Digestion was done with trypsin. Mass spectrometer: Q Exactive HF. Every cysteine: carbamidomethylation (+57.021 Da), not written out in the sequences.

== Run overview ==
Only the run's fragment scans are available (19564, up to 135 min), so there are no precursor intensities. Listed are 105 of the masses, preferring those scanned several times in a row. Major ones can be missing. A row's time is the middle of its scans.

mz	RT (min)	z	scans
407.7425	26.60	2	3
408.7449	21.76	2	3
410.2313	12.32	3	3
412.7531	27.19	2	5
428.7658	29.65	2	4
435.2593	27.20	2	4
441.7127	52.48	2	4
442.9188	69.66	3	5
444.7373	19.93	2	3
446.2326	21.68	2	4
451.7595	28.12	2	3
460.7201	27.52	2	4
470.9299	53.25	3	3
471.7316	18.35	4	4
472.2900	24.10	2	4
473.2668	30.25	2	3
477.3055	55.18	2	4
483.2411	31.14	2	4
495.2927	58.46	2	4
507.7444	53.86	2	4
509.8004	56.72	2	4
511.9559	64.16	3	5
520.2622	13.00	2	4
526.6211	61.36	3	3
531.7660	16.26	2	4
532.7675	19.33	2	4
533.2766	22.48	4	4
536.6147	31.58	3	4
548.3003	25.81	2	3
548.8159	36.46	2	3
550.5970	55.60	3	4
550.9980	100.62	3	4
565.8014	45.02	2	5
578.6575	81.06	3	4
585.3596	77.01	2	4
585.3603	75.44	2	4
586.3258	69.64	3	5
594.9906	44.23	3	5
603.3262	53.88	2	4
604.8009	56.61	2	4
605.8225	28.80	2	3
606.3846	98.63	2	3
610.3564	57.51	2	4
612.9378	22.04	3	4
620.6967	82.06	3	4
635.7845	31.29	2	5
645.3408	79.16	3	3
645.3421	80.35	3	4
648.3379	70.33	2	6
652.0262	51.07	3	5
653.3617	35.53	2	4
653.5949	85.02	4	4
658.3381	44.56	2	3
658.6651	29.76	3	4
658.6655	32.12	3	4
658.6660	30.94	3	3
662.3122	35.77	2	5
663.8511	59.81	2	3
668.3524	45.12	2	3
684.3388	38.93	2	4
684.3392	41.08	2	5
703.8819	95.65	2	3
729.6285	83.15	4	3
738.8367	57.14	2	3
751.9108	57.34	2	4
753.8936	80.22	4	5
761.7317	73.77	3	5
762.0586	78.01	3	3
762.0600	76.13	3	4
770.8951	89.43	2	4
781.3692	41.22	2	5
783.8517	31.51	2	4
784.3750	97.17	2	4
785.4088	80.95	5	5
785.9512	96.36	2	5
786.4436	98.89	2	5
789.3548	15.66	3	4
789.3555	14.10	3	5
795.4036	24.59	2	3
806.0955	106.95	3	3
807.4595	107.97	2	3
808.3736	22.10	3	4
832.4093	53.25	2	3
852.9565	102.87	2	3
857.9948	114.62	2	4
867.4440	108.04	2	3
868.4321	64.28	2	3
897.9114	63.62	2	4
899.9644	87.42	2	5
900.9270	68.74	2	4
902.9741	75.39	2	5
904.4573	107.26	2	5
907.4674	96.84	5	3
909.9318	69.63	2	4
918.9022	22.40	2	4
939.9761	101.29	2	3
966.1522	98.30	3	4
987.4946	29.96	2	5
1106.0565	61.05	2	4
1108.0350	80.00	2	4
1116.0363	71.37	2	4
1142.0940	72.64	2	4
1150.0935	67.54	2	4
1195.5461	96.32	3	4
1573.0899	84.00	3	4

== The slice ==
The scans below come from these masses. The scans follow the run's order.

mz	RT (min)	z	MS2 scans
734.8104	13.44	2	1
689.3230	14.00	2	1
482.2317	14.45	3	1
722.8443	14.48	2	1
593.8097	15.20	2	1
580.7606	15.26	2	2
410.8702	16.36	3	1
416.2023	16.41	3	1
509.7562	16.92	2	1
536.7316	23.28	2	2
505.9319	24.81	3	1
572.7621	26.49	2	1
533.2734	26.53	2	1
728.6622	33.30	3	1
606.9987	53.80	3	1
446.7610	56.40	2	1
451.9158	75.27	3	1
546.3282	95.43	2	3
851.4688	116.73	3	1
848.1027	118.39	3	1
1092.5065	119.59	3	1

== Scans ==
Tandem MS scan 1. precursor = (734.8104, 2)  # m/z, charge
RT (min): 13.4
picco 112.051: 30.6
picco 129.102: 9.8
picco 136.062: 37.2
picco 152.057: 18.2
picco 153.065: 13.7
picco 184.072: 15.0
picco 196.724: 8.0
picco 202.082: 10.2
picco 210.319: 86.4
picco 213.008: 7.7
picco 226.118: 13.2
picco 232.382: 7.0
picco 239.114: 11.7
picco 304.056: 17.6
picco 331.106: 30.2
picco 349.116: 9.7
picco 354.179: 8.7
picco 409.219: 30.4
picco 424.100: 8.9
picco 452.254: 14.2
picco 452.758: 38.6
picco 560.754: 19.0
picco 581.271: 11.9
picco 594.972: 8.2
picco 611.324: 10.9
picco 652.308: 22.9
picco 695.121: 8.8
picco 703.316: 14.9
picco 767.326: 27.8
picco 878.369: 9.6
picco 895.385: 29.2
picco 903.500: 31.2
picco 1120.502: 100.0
Identified fragments:
- 409.219: y3
- 581.271: y5
- 652.308: y6
- 767.326: y7
- 895.385: y8
- 1120.502: y10
- 560.754: y10++
- 202.082: b3
- 349.116: b4
- 878.369: y8-NH3
- 184.072: b3-H2O
- 331.106: b4-H2O
- 226.118: int. PQ
- 354.179: int. PQQ
Proposed sequence: GGSM(+15.99)PQQDAGDYAR 99%

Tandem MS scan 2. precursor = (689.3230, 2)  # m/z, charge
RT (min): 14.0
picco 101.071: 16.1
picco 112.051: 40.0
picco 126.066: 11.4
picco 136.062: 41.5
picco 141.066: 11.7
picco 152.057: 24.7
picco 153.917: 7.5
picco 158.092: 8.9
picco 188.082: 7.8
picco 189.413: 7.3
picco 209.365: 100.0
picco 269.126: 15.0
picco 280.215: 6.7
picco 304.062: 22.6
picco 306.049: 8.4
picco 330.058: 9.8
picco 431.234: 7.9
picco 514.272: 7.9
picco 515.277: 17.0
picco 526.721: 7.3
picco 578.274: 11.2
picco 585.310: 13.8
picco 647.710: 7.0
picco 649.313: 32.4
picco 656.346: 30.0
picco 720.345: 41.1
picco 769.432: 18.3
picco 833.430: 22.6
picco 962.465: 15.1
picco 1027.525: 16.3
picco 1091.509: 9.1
Identified fragments:
- 431.234: y3
- 578.274: y4
- 649.313: y5
- 720.345: y6
- 833.430: y7
- 962.465: y8
- 1091.509: y9
- 158.092: y1-NH3
- 514.272: y4-CH4SO
- 585.310: y5-CH4SO
- 656.346: y6-CH4SO
- 769.432: y7-CH4SO
- 141.066: b2-H2O
- 269.126: b3-H2O
- 101.071: Imm-Q
Proposed sequence: GTQEELAAM(+15.99)QQR 99%

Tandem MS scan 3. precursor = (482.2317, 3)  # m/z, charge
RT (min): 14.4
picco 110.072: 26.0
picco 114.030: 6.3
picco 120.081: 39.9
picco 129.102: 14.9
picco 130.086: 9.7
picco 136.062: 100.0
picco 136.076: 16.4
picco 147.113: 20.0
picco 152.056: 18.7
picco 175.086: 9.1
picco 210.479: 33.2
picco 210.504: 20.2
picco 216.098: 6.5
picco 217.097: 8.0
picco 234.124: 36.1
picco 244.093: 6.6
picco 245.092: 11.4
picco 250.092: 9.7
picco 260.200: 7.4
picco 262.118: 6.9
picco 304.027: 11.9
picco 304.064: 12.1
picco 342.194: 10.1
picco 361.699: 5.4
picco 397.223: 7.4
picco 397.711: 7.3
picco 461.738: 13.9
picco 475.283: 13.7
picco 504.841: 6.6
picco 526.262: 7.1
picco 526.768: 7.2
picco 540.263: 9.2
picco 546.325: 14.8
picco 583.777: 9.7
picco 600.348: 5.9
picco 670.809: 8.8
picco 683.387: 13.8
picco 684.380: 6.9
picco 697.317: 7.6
Identified fragments:
- 147.113: y1
- 260.200: y2
- 475.283: y4
- 546.325: y5
- 683.387: y6
- 342.194: y6++
- 262.118: b2
- 129.102: y1-H2O
- 130.086: y1-NH3
- 397.223: y7-H2O++
- 397.711: y7-NH3++
- 461.738: y8-H2O++
- 526.262: y9-H2O++
- 583.777: y10-NH3++
- 245.092: b2-NH3
- 234.124: a2
- 216.098: int. SQ
- 244.093: int. NE
- 110.072: Imm-H
- 120.081: Imm-F
- 526.768: y9-H2O++ isotope
Proposed sequence: NFNEEQHASQLK 99%

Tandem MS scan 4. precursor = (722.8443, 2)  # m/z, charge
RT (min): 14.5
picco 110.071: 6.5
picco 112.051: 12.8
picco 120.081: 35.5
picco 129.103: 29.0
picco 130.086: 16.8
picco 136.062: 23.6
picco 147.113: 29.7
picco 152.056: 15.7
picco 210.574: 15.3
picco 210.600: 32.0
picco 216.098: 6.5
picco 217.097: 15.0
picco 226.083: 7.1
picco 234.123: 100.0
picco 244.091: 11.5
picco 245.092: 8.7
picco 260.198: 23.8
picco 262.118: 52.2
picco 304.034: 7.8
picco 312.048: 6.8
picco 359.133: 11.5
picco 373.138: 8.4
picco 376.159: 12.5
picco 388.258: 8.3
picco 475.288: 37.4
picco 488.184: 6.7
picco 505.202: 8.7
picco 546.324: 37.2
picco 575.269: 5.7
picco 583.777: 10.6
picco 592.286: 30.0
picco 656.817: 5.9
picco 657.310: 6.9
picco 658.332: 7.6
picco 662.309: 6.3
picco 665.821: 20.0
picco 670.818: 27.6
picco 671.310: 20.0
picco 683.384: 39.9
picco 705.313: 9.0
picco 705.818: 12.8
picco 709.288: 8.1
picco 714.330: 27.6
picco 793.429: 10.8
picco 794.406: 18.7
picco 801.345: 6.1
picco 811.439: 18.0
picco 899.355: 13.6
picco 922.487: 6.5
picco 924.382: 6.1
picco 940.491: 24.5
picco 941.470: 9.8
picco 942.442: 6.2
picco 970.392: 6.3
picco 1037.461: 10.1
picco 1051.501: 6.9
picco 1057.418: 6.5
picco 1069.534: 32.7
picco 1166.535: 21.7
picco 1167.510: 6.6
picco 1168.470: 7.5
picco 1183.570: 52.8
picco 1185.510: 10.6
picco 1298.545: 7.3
The same neutral mass as scan 3, in a different charge state and at about the same time. Recurring here: scan 3's b2, y1, y2, y4, y5 and y6.
Identified fragments:
- 147.113: y1
- 260.198: y2
- 388.258: y3
- 475.288: y4
- 546.324: y5
- 683.384: y6
- 811.439: y7
- 940.491: y8
- 1069.534: y9
- 1183.570: y10
- 592.286: y10++
- 665.821: y11++
- 262.118: b2
- 376.159: b3
- 505.202: b4
- 899.355: b7
- 970.392: b8
- 1057.418: b9
- 1185.510: b10
- 129.103: y1-H2O
- 130.086: y1-NH3
- 793.429: y7-H2O
- 794.406: y7-NH3
- 922.487: y8-H2O
- 1051.501: y9-H2O
- 1166.535: y10-NH3
- 583.777: y10-NH3++
- 656.817: y11-H2O++
- 657.310: y11-NH3++
- 245.092: b2-NH3
- 359.133: b3-NH3
- 488.184: b4-NH3
- 1168.470: b10-NH3
- 234.123: a2
- 714.330: prec-NH3++
- 216.098: int. SQ
- 226.083: int. NE-H2O
- 244.091: int. NE
- 373.138: int. NEE
- 110.071: Imm-H
- 120.081: Imm-F
Proposed sequence: NFNEEQHASQLK 99%

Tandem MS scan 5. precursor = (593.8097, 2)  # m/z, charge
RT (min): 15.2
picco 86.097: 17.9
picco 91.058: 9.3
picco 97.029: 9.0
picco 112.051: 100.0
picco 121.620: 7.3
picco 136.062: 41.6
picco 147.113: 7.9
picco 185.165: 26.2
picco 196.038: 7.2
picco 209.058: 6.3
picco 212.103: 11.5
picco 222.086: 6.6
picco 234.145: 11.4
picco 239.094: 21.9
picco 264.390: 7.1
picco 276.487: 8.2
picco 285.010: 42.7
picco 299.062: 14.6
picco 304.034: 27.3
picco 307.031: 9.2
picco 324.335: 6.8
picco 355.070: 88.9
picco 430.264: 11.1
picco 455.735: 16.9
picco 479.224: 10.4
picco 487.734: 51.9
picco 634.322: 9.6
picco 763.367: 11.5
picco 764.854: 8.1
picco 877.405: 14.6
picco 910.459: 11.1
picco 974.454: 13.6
Identified fragments:
- 147.113: y1
- 234.145: y2
- 430.264: y4
- 634.322: y6
- 763.367: y7
- 877.405: y8
- 974.454: y9
- 487.734: y9++
- 910.459: y9-CH4SO
- 455.735: y9-CH4SO++
- 479.224: y9-NH3++
- 185.165: a2
- 86.097: Imm-L/I
Proposed sequence: IVPNEGM(+15.99)PVSK 99%

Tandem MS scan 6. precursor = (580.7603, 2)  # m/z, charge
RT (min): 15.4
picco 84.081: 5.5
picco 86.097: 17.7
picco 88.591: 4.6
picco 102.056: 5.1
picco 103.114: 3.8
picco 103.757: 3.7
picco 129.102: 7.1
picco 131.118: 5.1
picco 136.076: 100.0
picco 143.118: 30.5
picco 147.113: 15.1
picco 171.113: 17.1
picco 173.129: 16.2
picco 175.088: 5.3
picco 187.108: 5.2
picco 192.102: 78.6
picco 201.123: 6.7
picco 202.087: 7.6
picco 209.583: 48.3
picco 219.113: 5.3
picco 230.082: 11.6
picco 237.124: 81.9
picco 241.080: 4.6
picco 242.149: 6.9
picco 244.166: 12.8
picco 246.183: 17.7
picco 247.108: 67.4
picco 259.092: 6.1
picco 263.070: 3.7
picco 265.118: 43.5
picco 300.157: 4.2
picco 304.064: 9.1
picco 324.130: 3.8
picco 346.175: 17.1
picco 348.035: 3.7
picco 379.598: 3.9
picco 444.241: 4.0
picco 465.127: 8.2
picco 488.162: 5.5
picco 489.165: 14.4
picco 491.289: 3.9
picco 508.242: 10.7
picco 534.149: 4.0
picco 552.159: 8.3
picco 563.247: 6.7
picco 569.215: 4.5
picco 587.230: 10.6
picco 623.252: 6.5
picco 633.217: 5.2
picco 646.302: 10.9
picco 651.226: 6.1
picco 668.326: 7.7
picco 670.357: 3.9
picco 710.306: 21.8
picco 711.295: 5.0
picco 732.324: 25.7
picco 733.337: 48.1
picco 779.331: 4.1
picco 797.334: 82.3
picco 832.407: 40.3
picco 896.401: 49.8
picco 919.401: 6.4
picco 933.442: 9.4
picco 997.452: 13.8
Identified fragments:
- 147.113: y1
- 246.183: y2
- 508.242: y4
- 710.306: y6
- 797.334: y7
- 896.401: y8
- 997.452: y9
- 265.118: b2
- 129.102: y1-H2O
- 646.302: y6-CH4SO
- 733.337: y7-CH4SO
- 779.331: y7-H2O
- 832.407: y8-CH4SO
- 247.108: b2-H2O
- 346.175: b3-H2O
- 237.124: a2
- 173.129: int. TV-CO
- 187.108: int. VS
- 201.123: int. TV
- 263.070: int. DM(+15.99)
- 465.127: int. SDM(+15.99)D
- 84.081: Imm-K-NH3
- 136.076: Imm-Y
Proposed sequence: YTVSSDM(+15.99)DVK 99%

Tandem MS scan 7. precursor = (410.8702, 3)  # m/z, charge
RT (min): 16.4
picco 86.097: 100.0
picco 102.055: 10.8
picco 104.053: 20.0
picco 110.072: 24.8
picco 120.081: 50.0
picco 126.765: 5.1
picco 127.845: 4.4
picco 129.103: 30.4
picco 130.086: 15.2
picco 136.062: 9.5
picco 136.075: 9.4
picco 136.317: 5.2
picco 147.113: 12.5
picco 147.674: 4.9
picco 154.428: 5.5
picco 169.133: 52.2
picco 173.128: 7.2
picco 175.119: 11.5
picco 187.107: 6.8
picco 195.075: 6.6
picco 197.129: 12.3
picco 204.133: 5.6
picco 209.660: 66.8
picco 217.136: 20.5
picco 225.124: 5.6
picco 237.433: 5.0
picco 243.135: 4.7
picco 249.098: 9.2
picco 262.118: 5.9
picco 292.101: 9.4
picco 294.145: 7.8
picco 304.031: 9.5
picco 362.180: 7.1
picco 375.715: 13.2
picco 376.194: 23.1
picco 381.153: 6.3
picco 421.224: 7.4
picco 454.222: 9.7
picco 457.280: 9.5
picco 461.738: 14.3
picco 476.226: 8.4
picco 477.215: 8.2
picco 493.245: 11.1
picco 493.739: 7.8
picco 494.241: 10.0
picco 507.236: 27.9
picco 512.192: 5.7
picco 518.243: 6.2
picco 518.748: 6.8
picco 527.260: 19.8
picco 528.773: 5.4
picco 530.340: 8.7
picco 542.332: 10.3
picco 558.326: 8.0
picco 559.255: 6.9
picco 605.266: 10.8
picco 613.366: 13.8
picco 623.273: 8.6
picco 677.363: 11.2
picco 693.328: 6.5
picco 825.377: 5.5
Identified fragments:
- 147.113: y1
- 294.145: y2
- 493.245: y4
- 677.363: y6
- 493.739: y9++
- 559.255: y10++
- 129.103: y1-H2O
- 130.086: y1-NH3
- 476.226: y4-NH3
- 542.332: y5-CH4SO
- 613.366: y6-CH4SO
- 461.738: y9-CH4SO++
- 527.260: y10-CH4SO++
- 217.136: a2
- 381.153: int. GDHA
- 86.097: Imm-L/I
- 104.053: Imm-M
- 110.072: Imm-H
Proposed sequence: LMGDHALAQM(+15.99)K 99%

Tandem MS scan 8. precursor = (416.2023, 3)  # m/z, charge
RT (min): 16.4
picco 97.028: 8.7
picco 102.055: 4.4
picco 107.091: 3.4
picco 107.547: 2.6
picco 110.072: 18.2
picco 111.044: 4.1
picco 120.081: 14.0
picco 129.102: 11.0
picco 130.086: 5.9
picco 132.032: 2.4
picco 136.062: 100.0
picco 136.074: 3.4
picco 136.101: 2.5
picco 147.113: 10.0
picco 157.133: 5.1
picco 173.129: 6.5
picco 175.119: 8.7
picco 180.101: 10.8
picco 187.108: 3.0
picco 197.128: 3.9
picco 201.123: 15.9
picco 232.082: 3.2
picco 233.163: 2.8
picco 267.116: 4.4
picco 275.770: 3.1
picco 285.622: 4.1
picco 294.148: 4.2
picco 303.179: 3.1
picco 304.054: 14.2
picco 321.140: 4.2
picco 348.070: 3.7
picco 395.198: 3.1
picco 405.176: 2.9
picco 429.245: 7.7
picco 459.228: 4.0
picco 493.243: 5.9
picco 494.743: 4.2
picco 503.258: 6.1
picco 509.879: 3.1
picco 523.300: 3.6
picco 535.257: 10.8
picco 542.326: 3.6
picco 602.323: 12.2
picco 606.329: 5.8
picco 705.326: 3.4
Against scan 7, this peptide measures about 16.00 Da heavier. Shared peaks include scan 7's y1, y2 and y4.
Identified fragments:
- 147.113: y1
- 294.148: y2
- 493.243: y4
- 606.329: y5
- 285.622: b5++
- 321.140: b6++
- 129.102: y1-H2O
- 130.086: y1-NH3
- 405.176: y3-NH3
- 429.245: y4-CH4SO
- 197.128: b2-CH4SO
- 110.072: Imm-H
Proposed sequence: LM(+15.99)GDHALAQM(+15.99)K 99%

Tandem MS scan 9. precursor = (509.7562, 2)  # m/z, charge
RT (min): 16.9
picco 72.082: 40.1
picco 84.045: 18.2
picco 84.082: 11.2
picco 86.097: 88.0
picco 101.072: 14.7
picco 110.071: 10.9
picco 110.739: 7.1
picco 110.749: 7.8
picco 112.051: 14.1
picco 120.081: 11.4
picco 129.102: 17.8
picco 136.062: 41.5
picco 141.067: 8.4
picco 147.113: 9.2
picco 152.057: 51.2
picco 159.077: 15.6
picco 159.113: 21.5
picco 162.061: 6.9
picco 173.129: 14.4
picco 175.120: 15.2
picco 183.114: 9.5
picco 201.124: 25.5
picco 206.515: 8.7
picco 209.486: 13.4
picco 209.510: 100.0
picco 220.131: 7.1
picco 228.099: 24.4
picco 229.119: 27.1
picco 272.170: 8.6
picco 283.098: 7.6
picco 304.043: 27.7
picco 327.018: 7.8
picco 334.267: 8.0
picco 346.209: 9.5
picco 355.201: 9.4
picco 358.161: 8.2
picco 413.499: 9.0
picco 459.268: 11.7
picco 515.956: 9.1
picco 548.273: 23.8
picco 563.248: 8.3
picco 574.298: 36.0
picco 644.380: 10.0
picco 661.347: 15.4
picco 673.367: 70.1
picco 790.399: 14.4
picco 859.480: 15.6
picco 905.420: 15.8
Identified fragments:
- 147.113: y1
- 346.209: y3
- 548.273: y5
- 661.347: y6
- 790.399: y7
- 905.420: y8
- 229.119: b2
- 358.161: b3
- 129.102: y1-H2O
- 201.124: a2
- 84.045: Imm-E-H2O
- 84.082: Imm-K-NH3
- 86.097: Imm-L/I
- 101.072: Imm-Q
Proposed sequence: LDELSDAQK 99%

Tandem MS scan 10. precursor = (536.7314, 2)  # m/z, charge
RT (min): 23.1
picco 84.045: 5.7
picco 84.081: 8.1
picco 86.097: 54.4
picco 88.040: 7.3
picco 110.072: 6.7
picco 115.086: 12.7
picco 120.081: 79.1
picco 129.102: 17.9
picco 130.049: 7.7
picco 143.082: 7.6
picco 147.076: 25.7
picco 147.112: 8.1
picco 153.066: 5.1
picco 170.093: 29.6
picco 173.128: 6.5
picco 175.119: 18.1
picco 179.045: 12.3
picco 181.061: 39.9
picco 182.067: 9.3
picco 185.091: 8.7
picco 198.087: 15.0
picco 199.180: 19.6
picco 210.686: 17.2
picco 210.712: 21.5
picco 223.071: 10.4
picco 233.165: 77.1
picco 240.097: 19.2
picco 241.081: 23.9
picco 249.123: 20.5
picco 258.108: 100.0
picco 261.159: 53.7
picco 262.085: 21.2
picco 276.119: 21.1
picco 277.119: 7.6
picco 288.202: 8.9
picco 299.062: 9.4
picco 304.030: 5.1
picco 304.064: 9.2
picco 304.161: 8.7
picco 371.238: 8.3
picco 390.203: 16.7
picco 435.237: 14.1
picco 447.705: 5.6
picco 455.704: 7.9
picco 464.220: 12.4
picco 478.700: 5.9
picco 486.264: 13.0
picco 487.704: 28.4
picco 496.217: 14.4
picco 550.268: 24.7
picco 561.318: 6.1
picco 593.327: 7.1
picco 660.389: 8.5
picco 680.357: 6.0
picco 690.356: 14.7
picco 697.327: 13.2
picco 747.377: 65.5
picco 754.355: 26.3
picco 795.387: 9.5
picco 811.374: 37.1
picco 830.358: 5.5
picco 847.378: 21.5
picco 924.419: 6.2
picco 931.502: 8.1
Identified fragments:
- 175.119: y1
- 288.202: y2
- 435.237: y3
- 550.268: y4
- 697.327: y5
- 754.355: y6
- 811.374: y7
- 262.085: b2
- 371.238: y3-CH4SO
- 486.264: y4-CH4SO
- 690.356: y6-CH4SO
- 747.377: y7-CH4SO
- 198.087: b2-CH4SO
- 86.097: Imm-L/I
- 88.040: Imm-D
- 120.081: Imm-F
Proposed sequence: NM(+15.99)GGFDM(+15.99)IR 99%

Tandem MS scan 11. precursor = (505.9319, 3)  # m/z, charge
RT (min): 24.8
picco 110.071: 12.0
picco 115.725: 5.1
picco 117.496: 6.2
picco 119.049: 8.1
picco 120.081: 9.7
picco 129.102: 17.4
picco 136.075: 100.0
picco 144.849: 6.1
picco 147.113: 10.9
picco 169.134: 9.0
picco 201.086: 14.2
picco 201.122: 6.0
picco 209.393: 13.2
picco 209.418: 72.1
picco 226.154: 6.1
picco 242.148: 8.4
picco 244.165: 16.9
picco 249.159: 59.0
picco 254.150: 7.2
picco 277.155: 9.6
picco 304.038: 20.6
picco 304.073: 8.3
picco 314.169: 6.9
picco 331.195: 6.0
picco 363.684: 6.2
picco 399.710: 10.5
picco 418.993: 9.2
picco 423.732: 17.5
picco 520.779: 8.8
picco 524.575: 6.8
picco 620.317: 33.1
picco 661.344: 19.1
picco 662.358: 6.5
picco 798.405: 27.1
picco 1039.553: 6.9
Identified fragments:
- 147.113: y1
- 244.165: y2
- 331.195: y3
- 661.344: y7
- 798.405: y8
- 399.710: y8++
- 1039.553: y10
- 620.317: y12++
- 277.155: b2
- 129.102: y1-H2O
- 226.154: y2-H2O
- 314.169: y3-NH3
- 249.159: a2
- 201.086: int. AE
- 242.148: int. LQ
- 110.071: Imm-H
- 136.075: Imm-Y
Proposed sequence: YIAELQHSVGSSPK 99%

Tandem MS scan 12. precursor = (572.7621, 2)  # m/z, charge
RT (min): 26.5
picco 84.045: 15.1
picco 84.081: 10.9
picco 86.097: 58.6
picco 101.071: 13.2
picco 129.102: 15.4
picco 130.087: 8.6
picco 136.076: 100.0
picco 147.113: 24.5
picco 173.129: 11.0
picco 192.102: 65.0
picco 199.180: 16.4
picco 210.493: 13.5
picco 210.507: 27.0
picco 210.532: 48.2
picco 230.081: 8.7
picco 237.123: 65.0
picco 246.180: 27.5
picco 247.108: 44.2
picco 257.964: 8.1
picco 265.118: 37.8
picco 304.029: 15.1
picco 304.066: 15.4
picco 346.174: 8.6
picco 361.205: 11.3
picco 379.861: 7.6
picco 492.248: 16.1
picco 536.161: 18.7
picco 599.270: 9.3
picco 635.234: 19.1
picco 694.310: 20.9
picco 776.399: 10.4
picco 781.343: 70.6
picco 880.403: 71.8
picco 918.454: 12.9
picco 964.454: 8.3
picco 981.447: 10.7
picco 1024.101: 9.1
Relative to scan 6, this peptide measures about 16.00 Da lighter. The peaks in common include that scan's b2, y1 and y2. Shifted by that mass: scan 6's y4 to 492.248, y6 to 694.310, y7 to 781.343, y8 to 880.403, y9 to 981.447.
Identified fragments:
- 147.113: y1
- 246.180: y2
- 361.205: y3
- 492.248: y4
- 694.310: y6
- 781.343: y7
- 880.403: y8
- 981.447: y9
- 265.118: b2
- 129.102: y1-H2O
- 130.087: y1-NH3
- 247.108: b2-H2O
- 346.174: b3-H2O
- 237.123: a2
- 84.081: Imm-K-NH3
- 136.076: Imm-Y
Proposed sequence: YTVSSDMDVK 99%

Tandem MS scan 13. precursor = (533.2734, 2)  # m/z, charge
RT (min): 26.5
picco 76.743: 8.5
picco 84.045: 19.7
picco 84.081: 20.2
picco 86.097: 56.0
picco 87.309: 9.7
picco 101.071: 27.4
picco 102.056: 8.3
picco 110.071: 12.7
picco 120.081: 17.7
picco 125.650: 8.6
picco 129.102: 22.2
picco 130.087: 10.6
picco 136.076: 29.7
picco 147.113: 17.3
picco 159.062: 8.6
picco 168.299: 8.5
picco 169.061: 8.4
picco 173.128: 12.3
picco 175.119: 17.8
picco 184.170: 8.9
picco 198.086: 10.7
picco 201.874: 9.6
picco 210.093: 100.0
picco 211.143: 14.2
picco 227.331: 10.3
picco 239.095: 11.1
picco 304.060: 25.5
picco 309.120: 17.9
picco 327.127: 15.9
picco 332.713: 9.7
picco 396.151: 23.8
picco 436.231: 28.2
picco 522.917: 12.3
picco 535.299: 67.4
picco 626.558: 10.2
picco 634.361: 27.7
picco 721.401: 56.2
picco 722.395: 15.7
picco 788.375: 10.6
Identified fragments:
- 175.119: y1
- 436.231: y3
- 535.299: y4
- 634.361: y5
- 721.401: y6
- 327.127: b3-H2O
- 102.056: a1
- 84.045: Imm-E-H2O
- 101.071: Imm-Q
- 120.081: Imm-F
Proposed sequence: ESQSVVNFR 90%

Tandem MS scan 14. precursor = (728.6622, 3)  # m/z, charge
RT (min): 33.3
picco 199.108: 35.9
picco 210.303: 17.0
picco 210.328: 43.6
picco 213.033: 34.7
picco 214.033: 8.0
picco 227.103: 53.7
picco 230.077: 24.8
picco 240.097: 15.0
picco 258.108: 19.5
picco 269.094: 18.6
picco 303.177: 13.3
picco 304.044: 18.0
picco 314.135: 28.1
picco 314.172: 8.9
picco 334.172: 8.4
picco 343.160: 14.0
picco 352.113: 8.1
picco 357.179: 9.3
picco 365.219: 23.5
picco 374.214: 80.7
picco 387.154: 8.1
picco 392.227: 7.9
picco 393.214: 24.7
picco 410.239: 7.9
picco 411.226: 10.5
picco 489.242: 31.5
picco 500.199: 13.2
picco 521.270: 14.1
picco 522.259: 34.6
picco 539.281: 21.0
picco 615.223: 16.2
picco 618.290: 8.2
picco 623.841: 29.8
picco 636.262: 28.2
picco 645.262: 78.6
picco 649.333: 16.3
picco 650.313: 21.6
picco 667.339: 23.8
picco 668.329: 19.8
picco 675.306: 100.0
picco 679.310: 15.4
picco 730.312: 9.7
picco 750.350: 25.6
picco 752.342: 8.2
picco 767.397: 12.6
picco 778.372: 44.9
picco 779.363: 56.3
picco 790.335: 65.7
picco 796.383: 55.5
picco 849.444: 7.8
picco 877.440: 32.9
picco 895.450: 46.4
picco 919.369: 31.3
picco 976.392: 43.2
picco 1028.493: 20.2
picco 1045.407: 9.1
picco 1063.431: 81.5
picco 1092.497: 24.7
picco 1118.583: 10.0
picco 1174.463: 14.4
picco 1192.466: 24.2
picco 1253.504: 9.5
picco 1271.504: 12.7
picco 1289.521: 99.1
Identified fragments:
- 303.177: y2
- 374.214: y3
- 489.242: y4
- 618.290: y5
- 675.306: y6
- 790.335: y7
- 919.369: y8
- 976.392: y9
- 1063.431: y10
- 1192.466: y11
- 1289.521: y12
- 645.262: y12++
- 410.239: b4
- 539.281: b5
- 667.339: b6
- 796.383: b7
- 895.450: b8
- 387.154: y7-NH3++
- 1045.407: y10-H2O
- 1174.463: y11-H2O
- 1271.504: y12-H2O
- 636.262: y12-H2O++
- 392.227: b4-H2O
- 393.214: b4-NH3
- 521.270: b5-H2O
- 522.259: b5-NH3
- 649.333: b6-H2O
- 650.313: b6-NH3
- 778.372: b7-H2O
- 779.363: b7-NH3
- 877.440: b8-H2O
- 199.108: int. PE-CO
- 227.103: int. PE
- 240.097: int. EQ-H2O
- 258.108: int. EQ
- 314.135: int. PES
- 314.172: int. ALE
- 411.226: int. PALE
- 500.199: int. PESGE
- 615.223: int. PESGED
Proposed sequence: QPALEQEVPESGEDGEDARQ 99%

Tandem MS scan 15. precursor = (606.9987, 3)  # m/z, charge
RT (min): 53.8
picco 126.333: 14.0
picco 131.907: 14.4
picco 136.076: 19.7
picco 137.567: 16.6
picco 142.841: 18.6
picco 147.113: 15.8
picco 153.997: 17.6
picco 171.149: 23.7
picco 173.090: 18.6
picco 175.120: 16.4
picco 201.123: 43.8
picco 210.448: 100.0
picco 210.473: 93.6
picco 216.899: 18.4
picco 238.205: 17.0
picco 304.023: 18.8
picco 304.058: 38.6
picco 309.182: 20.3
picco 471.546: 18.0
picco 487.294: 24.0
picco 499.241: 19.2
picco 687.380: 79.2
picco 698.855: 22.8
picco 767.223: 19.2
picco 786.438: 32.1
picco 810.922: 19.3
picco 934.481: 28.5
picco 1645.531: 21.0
Identified fragments:
- 175.120: y1
- 487.294: y4
- 687.380: y6
- 786.438: y7
- 810.922: y15++
- 934.481: b9
- 171.149: a2
Proposed sequence: VVGQDHAVQVVAEAIQR 90%

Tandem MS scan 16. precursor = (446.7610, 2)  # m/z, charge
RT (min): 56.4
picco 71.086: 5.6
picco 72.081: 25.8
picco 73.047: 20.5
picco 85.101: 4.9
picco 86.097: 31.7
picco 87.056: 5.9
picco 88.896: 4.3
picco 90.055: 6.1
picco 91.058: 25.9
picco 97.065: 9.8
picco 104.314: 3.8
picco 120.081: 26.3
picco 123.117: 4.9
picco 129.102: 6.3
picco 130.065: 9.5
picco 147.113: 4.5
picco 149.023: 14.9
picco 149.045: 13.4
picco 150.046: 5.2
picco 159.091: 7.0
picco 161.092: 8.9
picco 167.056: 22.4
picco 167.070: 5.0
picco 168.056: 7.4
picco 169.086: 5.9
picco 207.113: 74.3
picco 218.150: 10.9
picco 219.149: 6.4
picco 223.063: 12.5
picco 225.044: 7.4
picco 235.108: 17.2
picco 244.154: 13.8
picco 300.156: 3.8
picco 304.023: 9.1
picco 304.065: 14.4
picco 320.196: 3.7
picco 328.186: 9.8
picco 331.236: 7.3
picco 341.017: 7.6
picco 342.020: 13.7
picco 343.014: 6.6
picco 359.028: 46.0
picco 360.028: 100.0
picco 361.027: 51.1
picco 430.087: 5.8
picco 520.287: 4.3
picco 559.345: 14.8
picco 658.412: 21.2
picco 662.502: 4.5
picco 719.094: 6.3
Identified fragments:
- 147.113: y1
- 218.150: y2
- 331.236: y3
- 559.345: y5
- 658.412: y6
- 235.108: b2
- 129.102: y1-H2O
- 207.113: a2
- 300.156: int. DIA
- 328.186: int. VLD
- 72.081: Imm-V
- 86.097: Imm-L/I
- 120.081: Imm-F
Proposed sequence: SFVLDIAK 99%

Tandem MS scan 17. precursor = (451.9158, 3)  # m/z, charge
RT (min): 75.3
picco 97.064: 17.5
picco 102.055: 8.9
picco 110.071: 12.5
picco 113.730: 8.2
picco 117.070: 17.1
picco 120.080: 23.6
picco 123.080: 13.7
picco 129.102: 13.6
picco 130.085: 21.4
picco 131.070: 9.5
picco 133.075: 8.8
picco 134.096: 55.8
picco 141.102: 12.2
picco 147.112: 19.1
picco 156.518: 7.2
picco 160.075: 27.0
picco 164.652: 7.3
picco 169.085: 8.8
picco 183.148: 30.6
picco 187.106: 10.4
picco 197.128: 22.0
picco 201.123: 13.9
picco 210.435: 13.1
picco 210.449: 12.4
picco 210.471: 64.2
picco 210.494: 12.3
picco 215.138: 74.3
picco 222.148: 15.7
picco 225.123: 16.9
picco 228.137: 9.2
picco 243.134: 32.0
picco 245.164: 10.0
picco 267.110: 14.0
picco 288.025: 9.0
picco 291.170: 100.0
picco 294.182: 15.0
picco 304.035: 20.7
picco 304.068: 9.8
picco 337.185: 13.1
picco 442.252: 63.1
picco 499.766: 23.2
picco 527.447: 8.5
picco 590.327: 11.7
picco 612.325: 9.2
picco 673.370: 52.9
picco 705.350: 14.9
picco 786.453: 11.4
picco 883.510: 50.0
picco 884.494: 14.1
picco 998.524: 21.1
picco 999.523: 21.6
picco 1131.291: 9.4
Identified fragments:
- 147.112: y1
- 294.182: y2
- 673.370: y5
- 337.185: y5++
- 786.453: y6
- 883.510: y7
- 442.252: y7++
- 998.524: y8
- 499.766: y8++
- 243.134: b2
- 129.102: y1-H2O
- 130.085: y1-NH3
- 612.325: y10-NH3++
- 225.123: b2-H2O
- 215.138: a2
- 267.110: int. HE
- 590.327: int. PIHEL
- 102.055: Imm-E
- 110.071: Imm-H
- 120.080: Imm-F
- 999.523: y8 isotope
Proposed sequence: IEIDPIHELFK 90%

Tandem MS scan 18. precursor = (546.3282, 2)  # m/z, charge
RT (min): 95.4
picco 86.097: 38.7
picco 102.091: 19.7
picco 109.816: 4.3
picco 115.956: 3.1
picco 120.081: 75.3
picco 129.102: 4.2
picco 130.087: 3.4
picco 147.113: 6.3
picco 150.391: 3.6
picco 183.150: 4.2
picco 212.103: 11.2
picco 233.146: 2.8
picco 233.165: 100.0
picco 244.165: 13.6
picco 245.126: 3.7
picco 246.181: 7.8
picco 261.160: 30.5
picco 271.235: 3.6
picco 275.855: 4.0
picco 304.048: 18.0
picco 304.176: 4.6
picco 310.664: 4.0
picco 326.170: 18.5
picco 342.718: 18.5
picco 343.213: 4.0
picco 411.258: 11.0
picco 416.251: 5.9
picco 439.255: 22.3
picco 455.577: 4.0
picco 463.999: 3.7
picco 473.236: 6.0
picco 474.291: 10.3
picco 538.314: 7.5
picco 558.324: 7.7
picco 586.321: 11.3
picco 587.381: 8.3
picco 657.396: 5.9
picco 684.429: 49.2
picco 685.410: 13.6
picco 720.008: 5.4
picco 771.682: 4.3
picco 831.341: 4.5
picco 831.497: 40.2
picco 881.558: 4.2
Identified fragments:
- 147.113: y1
- 246.181: y2
- 474.291: y4
- 587.381: y5
- 684.429: y6
- 342.718: y6++
- 831.497: y7
- 416.251: y7++
- 261.160: b2
- 129.102: y1-H2O
- 130.087: y1-NH3
- 233.165: a2
- 245.126: int. FP
- 326.170: int. PID
- 439.255: int. PIDL
- 473.236: int. FPID
- 86.097: Imm-L/I
- 120.081: Imm-F
Proposed sequence: FIFPIDLVK 99%

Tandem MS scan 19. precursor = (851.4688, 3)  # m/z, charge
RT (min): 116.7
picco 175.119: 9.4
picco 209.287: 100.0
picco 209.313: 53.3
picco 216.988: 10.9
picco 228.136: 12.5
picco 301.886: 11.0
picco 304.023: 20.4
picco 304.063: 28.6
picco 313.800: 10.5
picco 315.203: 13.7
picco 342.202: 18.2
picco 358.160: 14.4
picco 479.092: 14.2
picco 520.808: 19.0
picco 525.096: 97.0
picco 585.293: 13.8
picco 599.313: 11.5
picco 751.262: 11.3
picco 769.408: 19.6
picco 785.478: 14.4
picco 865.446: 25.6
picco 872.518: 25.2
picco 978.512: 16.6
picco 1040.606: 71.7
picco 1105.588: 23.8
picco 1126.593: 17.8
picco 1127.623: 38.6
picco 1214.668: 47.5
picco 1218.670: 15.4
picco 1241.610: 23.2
Identified fragments:
- 175.119: y1
- 785.478: y7
- 872.518: y8
- 1040.606: y10
- 520.808: y10++
- 1127.623: y11
- 1214.668: y12
- 228.136: b3
- 585.293: b6
- 769.408: b8
- 342.202: int. EVL
- 358.160: int. VEE
Proposed sequence: GAVEEVLALSQQISSPASAEALLLR 90%

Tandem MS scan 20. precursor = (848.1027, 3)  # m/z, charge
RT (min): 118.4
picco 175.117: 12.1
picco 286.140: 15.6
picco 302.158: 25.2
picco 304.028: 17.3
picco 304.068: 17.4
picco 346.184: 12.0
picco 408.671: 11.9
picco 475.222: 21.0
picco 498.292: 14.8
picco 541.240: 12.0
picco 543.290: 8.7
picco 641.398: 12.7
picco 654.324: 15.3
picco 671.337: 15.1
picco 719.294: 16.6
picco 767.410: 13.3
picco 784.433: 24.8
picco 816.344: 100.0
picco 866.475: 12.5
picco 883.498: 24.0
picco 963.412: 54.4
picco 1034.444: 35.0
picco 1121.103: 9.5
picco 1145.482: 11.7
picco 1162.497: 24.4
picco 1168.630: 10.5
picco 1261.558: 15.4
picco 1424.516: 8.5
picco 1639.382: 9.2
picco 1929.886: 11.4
Identified fragments:
- 175.117: y1
- 346.184: y3
- 475.222: y4
- 719.294: y6
- 816.344: y7
- 408.671: y7++
- 963.412: y8
- 1034.444: y9
- 1162.497: y10
- 1261.558: y11
- 671.337: b6
- 784.433: b7
- 883.498: b8
- 1168.630: b11
- 1145.482: y10-NH3
- 541.240: b5-NH3
- 654.324: b6-NH3
- 767.410: b7-NH3
- 866.475: b8-NH3
- 286.140: int. LGD
- 641.398: int. PAFIIV
Proposed sequence: QNPAFIIVLGDLVQAFPEDEGNR 99%

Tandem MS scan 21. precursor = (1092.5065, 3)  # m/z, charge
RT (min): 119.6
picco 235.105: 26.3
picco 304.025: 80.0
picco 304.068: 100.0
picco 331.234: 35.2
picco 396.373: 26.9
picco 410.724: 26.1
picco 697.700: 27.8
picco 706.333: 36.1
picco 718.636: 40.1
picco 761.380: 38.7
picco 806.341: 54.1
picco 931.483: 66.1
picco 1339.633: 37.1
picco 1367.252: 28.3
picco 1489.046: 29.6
Identified fragments:
- 331.234: y3
- 761.380: y6
- 931.483: y8
- 706.333: b6
Proposed sequence: ESLNVYPGPYFEDLDDSFQQGLDEWLAK 60%

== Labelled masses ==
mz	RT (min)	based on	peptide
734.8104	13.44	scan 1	GGSM(+15.99)PQQDAGDYAR
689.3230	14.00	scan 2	GTQEELAAM(+15.99)QQR
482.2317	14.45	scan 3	NFNEEQHASQLK
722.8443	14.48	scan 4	NFNEEQHASQLK
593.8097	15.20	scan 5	IVPNEGM(+15.99)PVSK
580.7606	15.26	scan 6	YTVSSDM(+15.99)DVK
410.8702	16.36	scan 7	LMGDHALAQM(+15.99)K
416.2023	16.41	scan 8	LM(+15.99)GDHALAQM(+15.99)K
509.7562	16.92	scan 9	LDELSDAQK
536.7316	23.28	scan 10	NM(+15.99)GGFDM(+15.99)IR
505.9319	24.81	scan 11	YIAELQHSVGSSPK
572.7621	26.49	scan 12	YTVSSDMDVK
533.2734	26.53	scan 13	ESQSVVNFR
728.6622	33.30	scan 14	QPALEQEVPESGEDGEDARQ
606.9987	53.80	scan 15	VVGQDHAVQVVAEAIQR
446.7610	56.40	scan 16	SFVLDIAK
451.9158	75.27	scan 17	IEIDPIHELFK
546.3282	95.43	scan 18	FIFPIDLVK
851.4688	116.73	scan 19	GAVEEVLALSQQISSPASAEALLLR
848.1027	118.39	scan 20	QNPAFIIVLGDLVQAFPEDEGNR
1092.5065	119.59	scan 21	ESLNVYPGPYFEDLDDSFQQGLDEWLAK (uncertain)